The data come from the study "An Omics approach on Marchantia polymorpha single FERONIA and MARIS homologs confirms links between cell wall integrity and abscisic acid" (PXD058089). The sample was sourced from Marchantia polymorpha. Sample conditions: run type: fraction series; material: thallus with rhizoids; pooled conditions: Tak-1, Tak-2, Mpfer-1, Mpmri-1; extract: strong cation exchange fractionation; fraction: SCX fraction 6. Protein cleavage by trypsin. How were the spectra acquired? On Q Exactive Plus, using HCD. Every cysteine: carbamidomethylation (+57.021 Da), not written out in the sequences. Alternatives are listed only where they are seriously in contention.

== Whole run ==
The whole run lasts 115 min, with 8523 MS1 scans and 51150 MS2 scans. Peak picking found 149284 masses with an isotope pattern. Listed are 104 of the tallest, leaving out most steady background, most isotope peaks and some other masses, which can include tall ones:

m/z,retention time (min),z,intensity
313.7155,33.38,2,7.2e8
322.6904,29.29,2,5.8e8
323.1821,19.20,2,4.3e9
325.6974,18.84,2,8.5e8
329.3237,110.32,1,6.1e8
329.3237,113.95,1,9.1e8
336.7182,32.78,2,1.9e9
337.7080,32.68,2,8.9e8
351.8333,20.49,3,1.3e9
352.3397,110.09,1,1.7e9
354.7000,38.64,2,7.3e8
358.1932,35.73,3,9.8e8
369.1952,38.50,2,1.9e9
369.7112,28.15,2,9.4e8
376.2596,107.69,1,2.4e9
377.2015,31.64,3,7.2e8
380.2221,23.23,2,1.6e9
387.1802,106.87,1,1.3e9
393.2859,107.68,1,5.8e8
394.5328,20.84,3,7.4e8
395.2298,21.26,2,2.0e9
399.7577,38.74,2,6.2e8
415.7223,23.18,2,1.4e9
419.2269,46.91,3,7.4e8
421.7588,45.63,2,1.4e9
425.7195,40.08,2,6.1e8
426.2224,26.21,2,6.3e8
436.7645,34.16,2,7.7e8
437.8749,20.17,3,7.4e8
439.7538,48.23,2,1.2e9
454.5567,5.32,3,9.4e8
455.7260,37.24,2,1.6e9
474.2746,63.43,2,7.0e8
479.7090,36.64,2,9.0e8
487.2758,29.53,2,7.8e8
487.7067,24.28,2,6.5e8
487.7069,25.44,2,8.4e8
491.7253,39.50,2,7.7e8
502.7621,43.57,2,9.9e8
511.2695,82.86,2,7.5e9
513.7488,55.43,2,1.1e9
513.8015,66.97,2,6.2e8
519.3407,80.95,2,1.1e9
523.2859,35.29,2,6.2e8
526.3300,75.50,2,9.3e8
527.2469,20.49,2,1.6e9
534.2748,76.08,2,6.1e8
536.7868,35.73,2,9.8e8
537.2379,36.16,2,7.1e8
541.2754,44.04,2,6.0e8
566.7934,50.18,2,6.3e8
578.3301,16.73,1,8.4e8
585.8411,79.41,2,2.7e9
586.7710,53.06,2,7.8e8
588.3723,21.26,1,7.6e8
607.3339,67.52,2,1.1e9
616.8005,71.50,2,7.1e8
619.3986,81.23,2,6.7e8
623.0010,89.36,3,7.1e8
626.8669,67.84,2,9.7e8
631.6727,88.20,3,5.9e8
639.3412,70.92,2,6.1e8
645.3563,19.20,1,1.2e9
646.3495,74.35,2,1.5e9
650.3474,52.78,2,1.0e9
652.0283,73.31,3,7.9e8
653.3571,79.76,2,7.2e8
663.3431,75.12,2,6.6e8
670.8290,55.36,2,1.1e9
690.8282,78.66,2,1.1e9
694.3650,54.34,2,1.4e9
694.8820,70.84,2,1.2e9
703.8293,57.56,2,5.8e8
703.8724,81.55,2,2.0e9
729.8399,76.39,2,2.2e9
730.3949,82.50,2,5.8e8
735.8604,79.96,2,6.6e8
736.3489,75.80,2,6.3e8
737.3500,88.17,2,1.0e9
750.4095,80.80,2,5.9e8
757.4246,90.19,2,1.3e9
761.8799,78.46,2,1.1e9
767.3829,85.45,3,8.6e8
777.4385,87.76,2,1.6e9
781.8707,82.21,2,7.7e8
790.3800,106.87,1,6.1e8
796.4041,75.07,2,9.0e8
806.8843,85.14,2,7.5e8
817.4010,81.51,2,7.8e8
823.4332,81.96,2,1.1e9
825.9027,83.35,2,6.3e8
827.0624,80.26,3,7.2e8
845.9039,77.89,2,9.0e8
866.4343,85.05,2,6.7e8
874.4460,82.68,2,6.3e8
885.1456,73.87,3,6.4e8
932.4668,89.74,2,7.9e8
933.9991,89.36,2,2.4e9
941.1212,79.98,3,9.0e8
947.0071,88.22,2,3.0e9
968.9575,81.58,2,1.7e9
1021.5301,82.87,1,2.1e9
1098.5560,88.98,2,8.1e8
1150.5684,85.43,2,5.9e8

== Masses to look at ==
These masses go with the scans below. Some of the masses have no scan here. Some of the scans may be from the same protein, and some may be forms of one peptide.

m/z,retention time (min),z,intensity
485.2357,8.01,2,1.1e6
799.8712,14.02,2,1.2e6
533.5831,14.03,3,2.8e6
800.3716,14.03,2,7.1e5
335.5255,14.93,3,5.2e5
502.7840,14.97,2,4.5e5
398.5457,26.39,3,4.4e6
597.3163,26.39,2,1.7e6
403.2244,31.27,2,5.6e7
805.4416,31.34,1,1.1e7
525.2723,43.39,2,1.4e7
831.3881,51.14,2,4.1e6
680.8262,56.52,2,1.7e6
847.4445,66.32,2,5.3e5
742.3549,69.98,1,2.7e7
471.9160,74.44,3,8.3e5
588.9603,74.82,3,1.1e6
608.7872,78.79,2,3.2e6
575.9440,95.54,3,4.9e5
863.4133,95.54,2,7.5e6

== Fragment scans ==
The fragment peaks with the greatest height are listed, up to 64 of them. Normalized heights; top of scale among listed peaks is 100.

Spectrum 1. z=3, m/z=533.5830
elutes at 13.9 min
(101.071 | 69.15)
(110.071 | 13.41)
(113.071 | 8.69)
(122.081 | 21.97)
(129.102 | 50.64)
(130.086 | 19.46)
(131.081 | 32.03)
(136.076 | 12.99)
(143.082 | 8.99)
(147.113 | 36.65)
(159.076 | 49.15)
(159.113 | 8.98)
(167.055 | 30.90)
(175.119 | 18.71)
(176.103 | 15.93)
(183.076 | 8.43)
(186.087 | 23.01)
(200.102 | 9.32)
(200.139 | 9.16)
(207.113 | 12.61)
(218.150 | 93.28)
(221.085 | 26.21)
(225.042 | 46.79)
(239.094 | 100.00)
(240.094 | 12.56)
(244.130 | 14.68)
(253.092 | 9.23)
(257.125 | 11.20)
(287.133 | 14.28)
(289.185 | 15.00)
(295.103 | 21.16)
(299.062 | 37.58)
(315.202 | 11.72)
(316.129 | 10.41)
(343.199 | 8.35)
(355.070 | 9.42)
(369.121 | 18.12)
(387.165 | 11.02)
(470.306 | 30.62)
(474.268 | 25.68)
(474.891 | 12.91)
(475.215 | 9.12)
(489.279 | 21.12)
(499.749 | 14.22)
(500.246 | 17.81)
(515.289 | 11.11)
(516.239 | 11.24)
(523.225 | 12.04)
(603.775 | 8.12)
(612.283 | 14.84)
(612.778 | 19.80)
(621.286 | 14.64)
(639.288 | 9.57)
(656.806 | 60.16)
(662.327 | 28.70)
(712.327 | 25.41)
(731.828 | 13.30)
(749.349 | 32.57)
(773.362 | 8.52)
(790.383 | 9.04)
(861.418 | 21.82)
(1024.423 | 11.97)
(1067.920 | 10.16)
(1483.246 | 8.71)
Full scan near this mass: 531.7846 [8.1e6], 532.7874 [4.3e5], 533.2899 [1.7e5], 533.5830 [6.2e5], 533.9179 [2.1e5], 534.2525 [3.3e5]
Peptide: TGQAQDHAQGMGQAAK
ID confidence: 99%
Protein: Uncharacterized protein (AXG93_4360s1010, A0A176W2R1)
What each peak is:
m/z 101.071: Q immonium
m/z 110.071: H immonium
m/z 129.102: y1-H2O
m/z 130.086: y1-NH3
m/z 131.081: a2
m/z 147.113: y1
m/z 159.076: b2
m/z 200.139: y2-H2O
m/z 218.150: y2
m/z 257.125: GQA internal
m/z 287.133: b3
m/z 289.185: y3
m/z 474.268: y5
m/z 499.749: y10++
m/z 500.246: y10++ iso1
m/z 612.283: y12-H2O++
m/z 612.778: y12-NH3++
m/z 621.286: y12++
m/z 656.806: y13++
m/z 662.327: y7
m/z 712.327: y14-NH3++
m/z 749.349: y15++
m/z 773.362: y8-NH3
m/z 790.383: y8
m/z 861.418: y9

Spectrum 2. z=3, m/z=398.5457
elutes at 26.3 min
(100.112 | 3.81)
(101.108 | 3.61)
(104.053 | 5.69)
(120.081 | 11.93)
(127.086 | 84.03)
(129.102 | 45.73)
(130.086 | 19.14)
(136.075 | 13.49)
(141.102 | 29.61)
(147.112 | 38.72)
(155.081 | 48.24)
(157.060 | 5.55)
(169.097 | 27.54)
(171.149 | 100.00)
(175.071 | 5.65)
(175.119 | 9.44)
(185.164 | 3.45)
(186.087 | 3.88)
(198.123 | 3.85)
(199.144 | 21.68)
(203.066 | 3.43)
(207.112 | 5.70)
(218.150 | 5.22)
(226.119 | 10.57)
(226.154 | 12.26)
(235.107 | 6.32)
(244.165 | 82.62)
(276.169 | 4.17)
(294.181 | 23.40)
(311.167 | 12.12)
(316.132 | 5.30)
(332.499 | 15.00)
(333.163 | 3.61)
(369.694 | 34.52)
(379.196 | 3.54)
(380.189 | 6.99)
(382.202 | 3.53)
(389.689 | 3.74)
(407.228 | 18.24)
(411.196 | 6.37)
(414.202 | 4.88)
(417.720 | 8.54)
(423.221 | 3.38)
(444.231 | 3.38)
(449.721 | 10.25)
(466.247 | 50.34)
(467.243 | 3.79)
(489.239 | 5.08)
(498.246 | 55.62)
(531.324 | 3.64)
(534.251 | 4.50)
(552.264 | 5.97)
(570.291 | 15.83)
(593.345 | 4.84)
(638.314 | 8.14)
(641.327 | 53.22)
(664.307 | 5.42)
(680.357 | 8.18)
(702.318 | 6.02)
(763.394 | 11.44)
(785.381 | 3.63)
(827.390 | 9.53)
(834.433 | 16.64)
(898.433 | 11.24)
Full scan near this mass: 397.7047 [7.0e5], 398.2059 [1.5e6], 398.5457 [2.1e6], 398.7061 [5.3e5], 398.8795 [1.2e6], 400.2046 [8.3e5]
Peptide: VVPAM(+15.99)KEEFK
ID confidence: 99%
Protein: Large ribosomal subunit protein uL5c (AXG93_3256s1100, A0A176VLP2)
What each peak is:
m/z 101.108: K immonium
m/z 104.053: M immonium
m/z 120.081: F immonium
m/z 129.102: y1-H2O
m/z 130.086: y1-NH3
m/z 147.112: y1
m/z 171.149: a2
m/z 199.144: b2
m/z 276.169: y2-H2O
m/z 294.181: y2
m/z 316.132: PAM(+15.99) internal
m/z 332.499: y8+++
m/z 382.202: y6-CH4SO++
m/z 414.202: y6++
m/z 417.720: y7-CH4SO++
m/z 423.221: y3
m/z 449.721: y7++
m/z 466.247: y8-CH4SO++
m/z 489.239: y8-H2O++
m/z 498.246: y8++
m/z 534.251: y4-H2O
m/z 552.264: y4
m/z 680.357: y5
m/z 763.394: y6-CH4SO
m/z 827.390: y6
m/z 834.433: y7-CH4SO
m/z 898.433: y7
Probably mixed in: GPAYYPK, charge 2, m/z 398.21; its peaks: b2 155.081, b3 226.119, y2 244.165, y3 407.228, y4 570.291, y5 641.327

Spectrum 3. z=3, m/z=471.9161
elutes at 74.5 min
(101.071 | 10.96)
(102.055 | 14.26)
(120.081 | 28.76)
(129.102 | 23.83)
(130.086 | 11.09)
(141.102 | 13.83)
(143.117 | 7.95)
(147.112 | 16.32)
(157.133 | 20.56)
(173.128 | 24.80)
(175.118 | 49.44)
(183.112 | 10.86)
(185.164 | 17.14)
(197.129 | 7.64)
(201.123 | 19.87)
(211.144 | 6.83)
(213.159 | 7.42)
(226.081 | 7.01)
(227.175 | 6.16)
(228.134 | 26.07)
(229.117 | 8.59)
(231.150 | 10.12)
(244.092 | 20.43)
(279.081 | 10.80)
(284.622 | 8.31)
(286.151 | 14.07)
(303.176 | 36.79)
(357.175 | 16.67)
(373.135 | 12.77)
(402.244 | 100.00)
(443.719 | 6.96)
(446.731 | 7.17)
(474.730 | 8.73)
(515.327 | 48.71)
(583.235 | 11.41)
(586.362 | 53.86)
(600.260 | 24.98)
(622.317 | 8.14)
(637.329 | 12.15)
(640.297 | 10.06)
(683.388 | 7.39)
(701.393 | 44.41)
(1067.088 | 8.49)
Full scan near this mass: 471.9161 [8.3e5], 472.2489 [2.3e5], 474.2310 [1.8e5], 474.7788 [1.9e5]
Peptide: INEENLDALVQR
ID confidence: 99%
Protein: J domain-containing protein (Mp_zg00390, A0A679DXU7)
What each peak is:
m/z 101.071: Q immonium
m/z 102.055: E immonium
m/z 175.118: y1
m/z 185.164: LV-CO internal
m/z 201.123: LD-CO internal
m/z 213.159: LV internal
m/z 226.081: NE-H2O internal
m/z 228.134: b2
m/z 229.117: LD internal
m/z 244.092: NE internal
m/z 286.151: y2-NH3
m/z 303.176: y2
m/z 357.175: b3
m/z 373.135: NEE internal
m/z 402.244: y3
m/z 515.327: y4
m/z 583.235: b5-NH3
m/z 586.362: y5
m/z 600.260: b5
m/z 683.388: y6-H2O
m/z 701.393: y6

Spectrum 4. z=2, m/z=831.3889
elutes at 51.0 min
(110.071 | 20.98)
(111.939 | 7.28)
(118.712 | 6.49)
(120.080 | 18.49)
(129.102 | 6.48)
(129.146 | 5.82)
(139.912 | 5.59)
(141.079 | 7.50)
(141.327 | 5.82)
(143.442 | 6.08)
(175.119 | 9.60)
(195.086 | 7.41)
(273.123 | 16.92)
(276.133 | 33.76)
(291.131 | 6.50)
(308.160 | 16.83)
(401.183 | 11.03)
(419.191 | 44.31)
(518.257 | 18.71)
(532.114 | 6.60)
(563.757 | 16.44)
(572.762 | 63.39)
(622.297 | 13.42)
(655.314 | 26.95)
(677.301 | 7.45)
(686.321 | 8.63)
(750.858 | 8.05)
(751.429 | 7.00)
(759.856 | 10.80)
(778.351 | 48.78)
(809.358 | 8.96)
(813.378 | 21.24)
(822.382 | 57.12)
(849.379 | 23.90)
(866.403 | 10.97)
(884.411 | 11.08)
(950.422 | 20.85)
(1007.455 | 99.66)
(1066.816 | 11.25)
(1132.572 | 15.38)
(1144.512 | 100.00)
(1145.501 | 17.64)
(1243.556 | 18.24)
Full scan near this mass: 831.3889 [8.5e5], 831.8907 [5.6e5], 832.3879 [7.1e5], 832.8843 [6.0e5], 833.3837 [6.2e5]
Peptide: (+42.01)-TFQVHGTAPSTCTGR
ID confidence: 99%
Protein: glutathione transferase (AXG93_2035s1010, A0A176VP78)
What each peak is:
m/z 110.071: H immonium
m/z 120.080: F immonium
m/z 175.119: y1
m/z 195.086: HG internal
m/z 273.123: b2-H2O
m/z 276.133: FQ internal
m/z 291.131: b2
m/z 401.183: b3-H2O
m/z 419.191: b3
m/z 518.257: b4
m/z 563.757: y11-H2O++
m/z 572.762: y11++
m/z 622.297: y12++
m/z 655.314: b5
m/z 686.321: y13++
m/z 750.858: y14-H2O++
m/z 759.856: y14++
m/z 778.351: y7
m/z 813.378: b7
m/z 822.382: prec-H2O++
m/z 849.379: y8
m/z 866.403: b8-H2O
m/z 884.411: b8
m/z 950.422: y9
m/z 1007.455: y10
m/z 1144.512: y11
m/z 1243.556: y12

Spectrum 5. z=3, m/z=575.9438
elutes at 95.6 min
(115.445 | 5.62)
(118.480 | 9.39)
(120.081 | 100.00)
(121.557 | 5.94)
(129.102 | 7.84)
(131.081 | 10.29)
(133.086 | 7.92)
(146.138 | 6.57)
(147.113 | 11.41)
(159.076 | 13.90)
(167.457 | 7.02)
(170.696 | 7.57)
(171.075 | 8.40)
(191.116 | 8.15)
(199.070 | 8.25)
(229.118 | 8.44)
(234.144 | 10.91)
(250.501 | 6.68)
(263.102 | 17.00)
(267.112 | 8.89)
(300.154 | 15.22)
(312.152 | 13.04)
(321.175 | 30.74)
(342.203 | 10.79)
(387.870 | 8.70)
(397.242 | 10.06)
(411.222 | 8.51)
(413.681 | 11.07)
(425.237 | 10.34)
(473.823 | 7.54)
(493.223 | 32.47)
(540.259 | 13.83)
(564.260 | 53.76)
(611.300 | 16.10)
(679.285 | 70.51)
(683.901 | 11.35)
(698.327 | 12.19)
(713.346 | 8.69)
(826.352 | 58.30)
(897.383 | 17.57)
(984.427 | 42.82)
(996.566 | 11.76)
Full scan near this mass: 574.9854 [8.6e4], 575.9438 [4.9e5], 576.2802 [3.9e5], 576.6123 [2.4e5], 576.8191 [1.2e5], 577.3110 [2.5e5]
Peptide: ESLLDALSAFDAGDSSK
ID confidence: 99%
Protein: J domain-containing protein (Mp_zg00390, A0A679DXU7)
What each peak is:
m/z 120.081: F immonium
m/z 129.102: y1-H2O
m/z 131.081: SA-CO internal
m/z 147.113: y1
m/z 159.076: SA internal
m/z 199.070: b2-H2O
m/z 229.118: LD internal
m/z 234.144: y2
m/z 263.102: FD internal
m/z 300.154: LDA internal
m/z 312.152: b3-H2O
m/z 321.175: y3
m/z 342.203: LLD internal
m/z 413.681: y8++
m/z 425.237: b4-H2O
m/z 493.223: y5
m/z 540.259: b5-H2O
m/z 564.260: y6
m/z 611.300: b6-H2O
m/z 679.285: y7
m/z 826.352: y8
m/z 897.383: y9
m/z 984.427: y10

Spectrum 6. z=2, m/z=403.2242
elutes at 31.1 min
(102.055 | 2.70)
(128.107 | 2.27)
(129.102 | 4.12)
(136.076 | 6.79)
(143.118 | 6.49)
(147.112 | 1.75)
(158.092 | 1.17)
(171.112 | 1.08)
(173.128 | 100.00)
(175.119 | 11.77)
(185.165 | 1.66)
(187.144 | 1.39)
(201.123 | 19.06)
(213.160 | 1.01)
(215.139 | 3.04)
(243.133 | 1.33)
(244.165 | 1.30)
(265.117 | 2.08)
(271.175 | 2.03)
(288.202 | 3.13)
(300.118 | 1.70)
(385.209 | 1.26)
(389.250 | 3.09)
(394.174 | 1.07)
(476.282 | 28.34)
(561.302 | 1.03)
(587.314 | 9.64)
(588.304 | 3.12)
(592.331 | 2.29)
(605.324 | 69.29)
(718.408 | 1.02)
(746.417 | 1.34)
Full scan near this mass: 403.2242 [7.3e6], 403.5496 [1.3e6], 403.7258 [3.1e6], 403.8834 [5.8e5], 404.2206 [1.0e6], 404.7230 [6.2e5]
Peptide: SLESTIR
ID confidence: 98%
Protein: Large ribosomal subunit protein uL5c (AXG93_3256s1100, A0A176VLP2)
What each peak is:
m/z 102.055: E immonium
m/z 158.092: y1-NH3
m/z 173.128: a2
m/z 175.119: y1
m/z 187.144: TI-CO internal
m/z 201.123: b2
m/z 215.139: TI internal
m/z 243.133: LE internal
m/z 271.175: y2-NH3
m/z 288.202: y2
m/z 389.250: y3
m/z 476.282: y4
m/z 587.314: y5-H2O
m/z 605.324: y5
m/z 718.408: y6

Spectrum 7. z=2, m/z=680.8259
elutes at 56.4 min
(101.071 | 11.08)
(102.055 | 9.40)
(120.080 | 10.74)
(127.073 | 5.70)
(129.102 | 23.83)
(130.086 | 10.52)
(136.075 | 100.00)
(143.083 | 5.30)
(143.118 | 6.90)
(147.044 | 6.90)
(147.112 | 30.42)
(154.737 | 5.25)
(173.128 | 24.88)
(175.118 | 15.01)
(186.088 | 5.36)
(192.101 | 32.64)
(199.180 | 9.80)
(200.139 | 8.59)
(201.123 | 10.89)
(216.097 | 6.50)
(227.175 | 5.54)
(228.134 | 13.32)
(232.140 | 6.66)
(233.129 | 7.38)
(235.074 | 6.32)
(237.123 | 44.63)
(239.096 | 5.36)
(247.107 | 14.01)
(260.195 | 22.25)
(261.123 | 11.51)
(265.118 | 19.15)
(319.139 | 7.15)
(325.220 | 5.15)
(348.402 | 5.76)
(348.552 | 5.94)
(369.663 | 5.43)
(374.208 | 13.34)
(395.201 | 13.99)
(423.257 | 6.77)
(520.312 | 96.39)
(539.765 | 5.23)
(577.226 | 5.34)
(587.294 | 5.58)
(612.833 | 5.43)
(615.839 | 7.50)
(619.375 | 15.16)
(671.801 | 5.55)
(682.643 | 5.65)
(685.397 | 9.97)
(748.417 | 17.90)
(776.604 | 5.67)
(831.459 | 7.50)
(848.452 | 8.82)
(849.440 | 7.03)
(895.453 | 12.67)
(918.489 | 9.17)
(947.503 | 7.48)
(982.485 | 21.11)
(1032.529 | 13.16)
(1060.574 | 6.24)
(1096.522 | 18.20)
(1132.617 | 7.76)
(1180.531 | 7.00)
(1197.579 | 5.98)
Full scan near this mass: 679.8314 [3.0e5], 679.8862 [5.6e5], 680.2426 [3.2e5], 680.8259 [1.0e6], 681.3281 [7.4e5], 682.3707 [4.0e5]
Peptide: YTNSM(+15.99)EVPYLK
ID confidence: 99%
Protein: Large ribosomal subunit protein uL5c (AXG93_3256s1100, A0A176VLP2)
What each peak is:
m/z 102.055: E immonium
m/z 129.102: y1-H2O
m/z 130.086: y1-NH3
m/z 136.075: Y immonium
m/z 147.112: y1
m/z 216.097: TN internal
m/z 233.129: PY-CO internal
m/z 235.074: SM(+15.99) internal
m/z 237.123: a2
m/z 247.107: b2-H2O
m/z 260.195: y2
m/z 261.123: PY internal
m/z 265.118: b2
m/z 374.208: PYL internal
m/z 423.257: y3
m/z 520.312: y4
m/z 539.765: y9-H2O++
m/z 619.375: y5
m/z 748.417: y6
m/z 831.459: y7-CH4SO
m/z 895.453: y7
m/z 918.489: y8-CH4SO
m/z 982.485: y8
m/z 1032.529: y9-CH4SO
m/z 1096.522: y9
m/z 1180.531: y10-NH3
m/z 1197.579: y10

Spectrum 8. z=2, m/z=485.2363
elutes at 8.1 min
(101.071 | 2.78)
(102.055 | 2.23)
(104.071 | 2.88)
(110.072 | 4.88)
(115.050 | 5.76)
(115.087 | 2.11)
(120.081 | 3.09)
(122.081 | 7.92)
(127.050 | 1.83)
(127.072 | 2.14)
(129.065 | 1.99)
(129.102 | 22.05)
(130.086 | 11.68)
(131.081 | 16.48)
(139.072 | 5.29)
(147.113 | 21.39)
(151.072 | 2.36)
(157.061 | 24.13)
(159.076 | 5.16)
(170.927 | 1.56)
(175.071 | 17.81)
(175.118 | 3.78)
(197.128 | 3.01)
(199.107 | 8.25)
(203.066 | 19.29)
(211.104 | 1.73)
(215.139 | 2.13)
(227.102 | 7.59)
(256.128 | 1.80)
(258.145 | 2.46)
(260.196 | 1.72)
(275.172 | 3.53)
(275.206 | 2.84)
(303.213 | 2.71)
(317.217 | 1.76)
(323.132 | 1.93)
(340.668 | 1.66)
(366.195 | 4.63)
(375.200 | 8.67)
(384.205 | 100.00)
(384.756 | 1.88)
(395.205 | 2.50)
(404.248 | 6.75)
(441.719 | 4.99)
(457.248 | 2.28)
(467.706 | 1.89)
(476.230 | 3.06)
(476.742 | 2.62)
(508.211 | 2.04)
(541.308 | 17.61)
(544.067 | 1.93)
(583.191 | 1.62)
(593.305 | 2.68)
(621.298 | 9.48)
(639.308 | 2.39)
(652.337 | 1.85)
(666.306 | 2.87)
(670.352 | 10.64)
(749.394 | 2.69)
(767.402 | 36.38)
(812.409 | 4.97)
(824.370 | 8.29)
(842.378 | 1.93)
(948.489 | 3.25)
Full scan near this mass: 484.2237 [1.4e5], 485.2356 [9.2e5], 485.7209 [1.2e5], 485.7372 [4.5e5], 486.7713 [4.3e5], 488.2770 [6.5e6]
Peptide: SDPEHSGLK
ID confidence: 99%
Protein: J domain-containing protein (Mp_zg00390, A0A679DXU7)
What each peak is:
m/z 102.055: E immonium
m/z 110.072: H immonium
m/z 129.102: y1-H2O
m/z 130.086: y1-NH3
m/z 147.113: y1
m/z 175.071: a2
m/z 199.107: PE-CO internal
m/z 203.066: b2
m/z 227.102: PE internal
m/z 258.145: SGL internal
m/z 260.196: y2
m/z 317.217: y3
m/z 375.200: y7-H2O++
m/z 384.205: y7++
m/z 395.205: HSGL internal
m/z 404.248: y4
m/z 441.719: y8++
m/z 476.230: prec-H2O++
m/z 508.211: PEHSG internal
m/z 541.308: y5
m/z 621.298: PEHSGL internal
m/z 652.337: y6-H2O
m/z 670.352: y6
m/z 749.394: y7-H2O
m/z 767.402: y7

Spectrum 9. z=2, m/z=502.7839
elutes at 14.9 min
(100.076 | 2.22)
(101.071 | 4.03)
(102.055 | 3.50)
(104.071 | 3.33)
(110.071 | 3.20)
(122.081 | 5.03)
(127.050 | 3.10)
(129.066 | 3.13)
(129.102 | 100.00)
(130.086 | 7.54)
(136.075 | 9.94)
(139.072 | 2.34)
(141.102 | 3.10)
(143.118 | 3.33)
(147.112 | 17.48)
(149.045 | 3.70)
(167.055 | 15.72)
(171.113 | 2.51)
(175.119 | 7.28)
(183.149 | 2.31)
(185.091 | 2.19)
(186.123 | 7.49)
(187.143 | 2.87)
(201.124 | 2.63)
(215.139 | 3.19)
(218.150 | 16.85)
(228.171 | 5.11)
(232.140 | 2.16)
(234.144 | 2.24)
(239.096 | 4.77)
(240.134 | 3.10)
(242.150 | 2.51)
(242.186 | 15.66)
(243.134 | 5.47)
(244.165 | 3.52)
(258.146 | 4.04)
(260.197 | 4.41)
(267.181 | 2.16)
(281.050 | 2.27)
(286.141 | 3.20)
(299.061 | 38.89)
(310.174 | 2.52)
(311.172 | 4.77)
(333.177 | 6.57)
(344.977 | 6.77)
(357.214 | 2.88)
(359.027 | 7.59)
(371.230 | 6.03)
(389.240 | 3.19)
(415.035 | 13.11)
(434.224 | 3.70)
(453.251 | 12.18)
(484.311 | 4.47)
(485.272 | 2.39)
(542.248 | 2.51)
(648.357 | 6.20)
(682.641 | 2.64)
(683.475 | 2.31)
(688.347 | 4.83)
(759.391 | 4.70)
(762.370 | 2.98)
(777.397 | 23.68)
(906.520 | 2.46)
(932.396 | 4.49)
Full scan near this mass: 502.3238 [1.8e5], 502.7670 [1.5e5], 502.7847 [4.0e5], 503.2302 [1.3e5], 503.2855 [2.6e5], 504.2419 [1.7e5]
Peptide: VKETLTN(+0.98)AK
ID confidence: 99%
Protein: Uncharacterized protein (AXG93_4360s1010, A0A176W2R1)
What each peak is:
m/z 102.055: E immonium
m/z 129.102: y1-H2O
m/z 130.086: y1-NH3
m/z 147.112: y1
m/z 201.124: y2-NH3
m/z 218.150: y2
m/z 228.171: b2
m/z 333.177: y3
m/z 357.214: b3
m/z 434.224: y4
m/z 453.251: y8++
m/z 648.357: y6
m/z 759.391: y7-H2O
m/z 777.397: y7

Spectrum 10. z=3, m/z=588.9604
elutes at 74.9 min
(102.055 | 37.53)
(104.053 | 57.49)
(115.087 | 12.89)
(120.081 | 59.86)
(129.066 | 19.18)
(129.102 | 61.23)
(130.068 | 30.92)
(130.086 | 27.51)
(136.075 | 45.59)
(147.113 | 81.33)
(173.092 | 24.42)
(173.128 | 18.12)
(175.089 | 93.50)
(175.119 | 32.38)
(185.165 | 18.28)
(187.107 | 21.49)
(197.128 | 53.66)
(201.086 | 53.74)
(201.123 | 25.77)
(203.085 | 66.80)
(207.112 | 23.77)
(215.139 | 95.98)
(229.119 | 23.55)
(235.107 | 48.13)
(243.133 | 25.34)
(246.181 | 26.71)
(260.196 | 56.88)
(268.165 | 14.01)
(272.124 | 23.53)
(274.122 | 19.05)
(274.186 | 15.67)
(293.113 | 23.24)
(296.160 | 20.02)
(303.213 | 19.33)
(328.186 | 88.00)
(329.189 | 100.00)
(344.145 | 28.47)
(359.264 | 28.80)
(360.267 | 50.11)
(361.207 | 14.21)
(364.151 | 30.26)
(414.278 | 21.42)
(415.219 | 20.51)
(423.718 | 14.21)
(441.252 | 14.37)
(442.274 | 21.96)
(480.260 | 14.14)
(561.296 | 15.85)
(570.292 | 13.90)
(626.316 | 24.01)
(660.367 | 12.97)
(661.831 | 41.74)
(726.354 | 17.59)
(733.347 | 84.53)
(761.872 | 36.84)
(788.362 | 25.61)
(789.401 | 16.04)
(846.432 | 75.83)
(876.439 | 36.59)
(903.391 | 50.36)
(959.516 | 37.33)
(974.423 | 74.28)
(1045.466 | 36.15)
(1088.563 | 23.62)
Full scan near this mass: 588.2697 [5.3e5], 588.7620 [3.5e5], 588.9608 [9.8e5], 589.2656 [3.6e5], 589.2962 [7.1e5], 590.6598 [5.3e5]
Peptide: EIAEAYEILGDEEKR
ID confidence: 99%
Protein: J domain-containing protein (Mp_zg00390, A0A679DXU7)
What each peak is:
m/z 102.055: a1
m/z 136.075: Y immonium
m/z 175.119: y1
m/z 215.139: a2
m/z 243.133: b2
m/z 272.124: AEA internal
m/z 296.160: b3-H2O
m/z 303.213: y2
m/z 364.151: EAY internal
m/z 423.718: y7++
m/z 480.260: y8++
m/z 561.296: y4
m/z 626.316: y10++
m/z 661.831: y11++
m/z 726.354: y12++
m/z 733.347: y6
m/z 761.872: y13++
m/z 846.432: y7
m/z 959.516: y8
m/z 1088.563: y9

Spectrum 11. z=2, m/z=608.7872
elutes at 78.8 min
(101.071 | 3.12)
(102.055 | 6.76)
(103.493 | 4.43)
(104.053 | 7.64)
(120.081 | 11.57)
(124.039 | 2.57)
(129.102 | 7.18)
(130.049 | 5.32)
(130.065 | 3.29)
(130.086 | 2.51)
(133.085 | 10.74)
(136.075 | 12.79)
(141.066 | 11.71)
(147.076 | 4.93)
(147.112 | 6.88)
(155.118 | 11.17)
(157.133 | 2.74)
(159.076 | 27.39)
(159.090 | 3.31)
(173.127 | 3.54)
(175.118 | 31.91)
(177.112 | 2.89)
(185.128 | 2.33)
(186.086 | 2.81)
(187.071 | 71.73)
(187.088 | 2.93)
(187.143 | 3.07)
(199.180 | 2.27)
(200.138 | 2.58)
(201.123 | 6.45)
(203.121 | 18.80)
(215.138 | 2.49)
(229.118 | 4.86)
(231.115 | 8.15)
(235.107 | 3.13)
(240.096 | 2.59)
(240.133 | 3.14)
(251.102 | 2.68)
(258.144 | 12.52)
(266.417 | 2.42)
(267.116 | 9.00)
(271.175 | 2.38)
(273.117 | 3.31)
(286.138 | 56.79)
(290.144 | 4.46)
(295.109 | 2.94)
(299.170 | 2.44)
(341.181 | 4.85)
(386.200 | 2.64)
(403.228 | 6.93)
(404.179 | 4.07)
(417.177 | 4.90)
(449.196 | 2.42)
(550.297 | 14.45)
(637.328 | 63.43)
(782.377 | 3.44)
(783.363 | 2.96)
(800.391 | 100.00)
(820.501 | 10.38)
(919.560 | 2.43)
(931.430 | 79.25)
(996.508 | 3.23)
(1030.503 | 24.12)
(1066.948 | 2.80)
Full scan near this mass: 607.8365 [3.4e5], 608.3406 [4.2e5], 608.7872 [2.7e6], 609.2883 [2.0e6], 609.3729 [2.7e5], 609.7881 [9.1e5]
Peptide: GEVMYSFLDR
ID confidence: 99%
Protein: Large ribosomal subunit protein uL5c (AXG93_3256s1100, A0A176VLP2)
What each peak is:
m/z 102.055: E immonium
m/z 104.053: M immonium
m/z 120.081: F immonium
m/z 136.075: Y immonium
m/z 159.076: a2
m/z 175.118: y1
m/z 187.071: b2
m/z 201.123: EV-CO internal
m/z 203.121: VM-CO internal
m/z 229.118: EV internal
m/z 231.115: VM internal
m/z 235.107: SF internal
m/z 251.102: YS internal
m/z 258.144: a3
m/z 267.116: MY-CO internal
m/z 273.117: y2-NH3
m/z 286.138: b3
m/z 290.144: y2
m/z 295.109: MY internal
m/z 386.200: y3-NH3
m/z 403.228: y3
m/z 417.177: b4
m/z 550.297: y4
m/z 637.328: y5
m/z 782.377: y6-H2O
m/z 783.363: y6-NH3
m/z 800.391: y6
m/z 931.430: y7
m/z 1030.503: y8

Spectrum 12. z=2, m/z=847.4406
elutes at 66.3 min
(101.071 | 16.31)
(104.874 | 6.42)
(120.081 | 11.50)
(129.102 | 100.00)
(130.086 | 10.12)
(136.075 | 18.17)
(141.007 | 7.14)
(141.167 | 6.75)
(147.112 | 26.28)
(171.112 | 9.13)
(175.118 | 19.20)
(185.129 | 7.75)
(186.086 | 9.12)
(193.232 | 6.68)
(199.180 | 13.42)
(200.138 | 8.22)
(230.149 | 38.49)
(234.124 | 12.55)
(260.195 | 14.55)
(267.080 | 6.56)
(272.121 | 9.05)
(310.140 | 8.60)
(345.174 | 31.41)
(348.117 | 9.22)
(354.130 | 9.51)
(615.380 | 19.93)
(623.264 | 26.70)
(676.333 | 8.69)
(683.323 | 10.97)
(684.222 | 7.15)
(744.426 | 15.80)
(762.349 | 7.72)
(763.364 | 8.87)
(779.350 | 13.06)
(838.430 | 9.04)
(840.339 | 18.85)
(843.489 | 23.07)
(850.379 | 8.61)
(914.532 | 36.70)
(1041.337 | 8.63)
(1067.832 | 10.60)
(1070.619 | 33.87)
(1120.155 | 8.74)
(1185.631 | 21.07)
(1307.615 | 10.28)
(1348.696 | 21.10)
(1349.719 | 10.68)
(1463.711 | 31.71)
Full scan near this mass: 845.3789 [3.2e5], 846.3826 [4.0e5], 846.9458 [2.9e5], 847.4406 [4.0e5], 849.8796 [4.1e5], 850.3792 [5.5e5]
Peptide: TKDYDGVAVEAGQVLK selected as M+1
ID confidence: 90%
Protein: J domain-containing protein (Mp_zg00390, A0A679DXU7)
What each peak is:
m/z 101.071: Q immonium
m/z 129.102: y1-H2O
m/z 130.086: y1-NH3
m/z 136.075: Y immonium
m/z 147.112: y1
m/z 171.112: VA internal
m/z 186.086: GQ internal
m/z 230.149: b2
m/z 260.195: y2
m/z 272.121: DGV internal
m/z 345.174: b3
m/z 615.380: y6
m/z 623.264: b5
m/z 744.426: y7
m/z 779.350: b7
m/z 838.430: prec-NH3++
m/z 843.489: y8
m/z 850.379: b8
m/z 914.532: y9
m/z 1070.619: y11
m/z 1185.631: y12
m/z 1348.696: y13
m/z 1463.711: y14

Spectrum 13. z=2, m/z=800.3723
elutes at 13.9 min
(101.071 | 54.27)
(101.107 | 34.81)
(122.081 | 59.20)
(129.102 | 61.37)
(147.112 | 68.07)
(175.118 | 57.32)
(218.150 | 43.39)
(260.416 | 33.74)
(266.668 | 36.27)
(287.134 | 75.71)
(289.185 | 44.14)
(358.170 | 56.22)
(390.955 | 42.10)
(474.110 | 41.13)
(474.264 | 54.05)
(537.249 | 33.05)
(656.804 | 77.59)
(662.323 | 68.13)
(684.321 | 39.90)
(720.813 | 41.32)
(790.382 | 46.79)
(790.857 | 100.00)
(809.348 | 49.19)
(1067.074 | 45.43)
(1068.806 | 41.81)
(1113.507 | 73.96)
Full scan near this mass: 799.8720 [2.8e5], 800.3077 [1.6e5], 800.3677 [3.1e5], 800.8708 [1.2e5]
Peptide: TGQAQDHAQGMGQAAK selected as M+1
ID confidence: 99%
Protein: Uncharacterized protein (AXG93_4360s1010, A0A176W2R1)
What each peak is:
m/z 101.071: Q immonium
m/z 101.107: K immonium
m/z 129.102: y1-H2O
m/z 147.112: y1
m/z 218.150: y2
m/z 287.134: b3
m/z 289.185: y3
m/z 358.170: b4
m/z 474.264: y5
m/z 656.804: y13++
m/z 662.323: y7
m/z 790.382: y8
m/z 790.857: prec-H2O++
m/z 809.348: b8
m/z 1113.507: y11

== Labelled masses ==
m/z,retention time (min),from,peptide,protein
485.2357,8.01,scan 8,SDPEHSGLK,J domain-containing protein (A0A679DXU7)
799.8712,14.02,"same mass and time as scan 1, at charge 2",TGQAQDHAQGMGQAAK,Uncharacterized protein (A0A176W2R1)
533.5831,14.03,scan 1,TGQAQDHAQGMGQAAK,Uncharacterized protein (A0A176W2R1)
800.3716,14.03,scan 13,TGQAQDHAQGMGQAAK selected as M+1,Uncharacterized protein (A0A176W2R1)
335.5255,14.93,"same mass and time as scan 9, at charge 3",VKETLTN(+0.98)AK,Uncharacterized protein (A0A176W2R1)
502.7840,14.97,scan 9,VKETLTN(+0.98)AK,Uncharacterized protein (A0A176W2R1)
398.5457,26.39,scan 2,VVPAM(+15.99)KEEFK,Large ribosomal subunit protein uL5c (A0A176VLP2)
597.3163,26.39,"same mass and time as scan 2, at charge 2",VVPAM(+15.99)KEEFK,Large ribosomal subunit protein uL5c (A0A176VLP2)
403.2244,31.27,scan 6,SLESTIR,Large ribosomal subunit protein uL5c (A0A176VLP2)
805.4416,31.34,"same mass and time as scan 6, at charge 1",SLESTIR,Large ribosomal subunit protein uL5c (A0A176VLP2)
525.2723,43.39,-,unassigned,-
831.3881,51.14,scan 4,(+42.01)-TFQVHGTAPSTCTGR,glutathione transferase (A0A176VP78)
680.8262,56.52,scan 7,YTNSM(+15.99)EVPYLK,Large ribosomal subunit protein uL5c (A0A176VLP2)
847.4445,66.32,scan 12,TKDYDGVAVEAGQVLK selected as M+1,J domain-containing protein (A0A679DXU7)
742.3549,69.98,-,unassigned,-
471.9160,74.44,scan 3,INEENLDALVQR,J domain-containing protein (A0A679DXU7)
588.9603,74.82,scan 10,EIAEAYEILGDEEKR,J domain-containing protein (A0A679DXU7)
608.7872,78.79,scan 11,GEVMYSFLDR,Large ribosomal subunit protein uL5c (A0A176VLP2)
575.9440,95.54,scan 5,ESLLDALSAFDAGDSSK,J domain-containing protein (A0A679DXU7)
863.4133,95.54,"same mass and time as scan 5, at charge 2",ESLLDALSAFDAGDSSK,J domain-containing protein (A0A679DXU7)

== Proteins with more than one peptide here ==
- Scans 1, 9 and 13: 2 peptides of Uncharacterized protein (AXG93_4360s1010, A0A176W2R1). These scans cover residues 28-43 and 82-90 of its 168 residues.
- Scans 2, 6, 7 and 11: 4 peptides of Large ribosomal subunit protein uL5c (AXG93_3256s1100, A0A176VLP2). These scans cover residues 96-116, 133-139 and 177-186 of its 287 residues.
- Scans 3, 5, 8, 10 and 12: 5 peptides of J domain-containing protein (Mp_zg00390, A0A679DXU7). These scans cover residues 159-175, 204-219, 254-262, 338-349 and 442-456 of its 488 residues.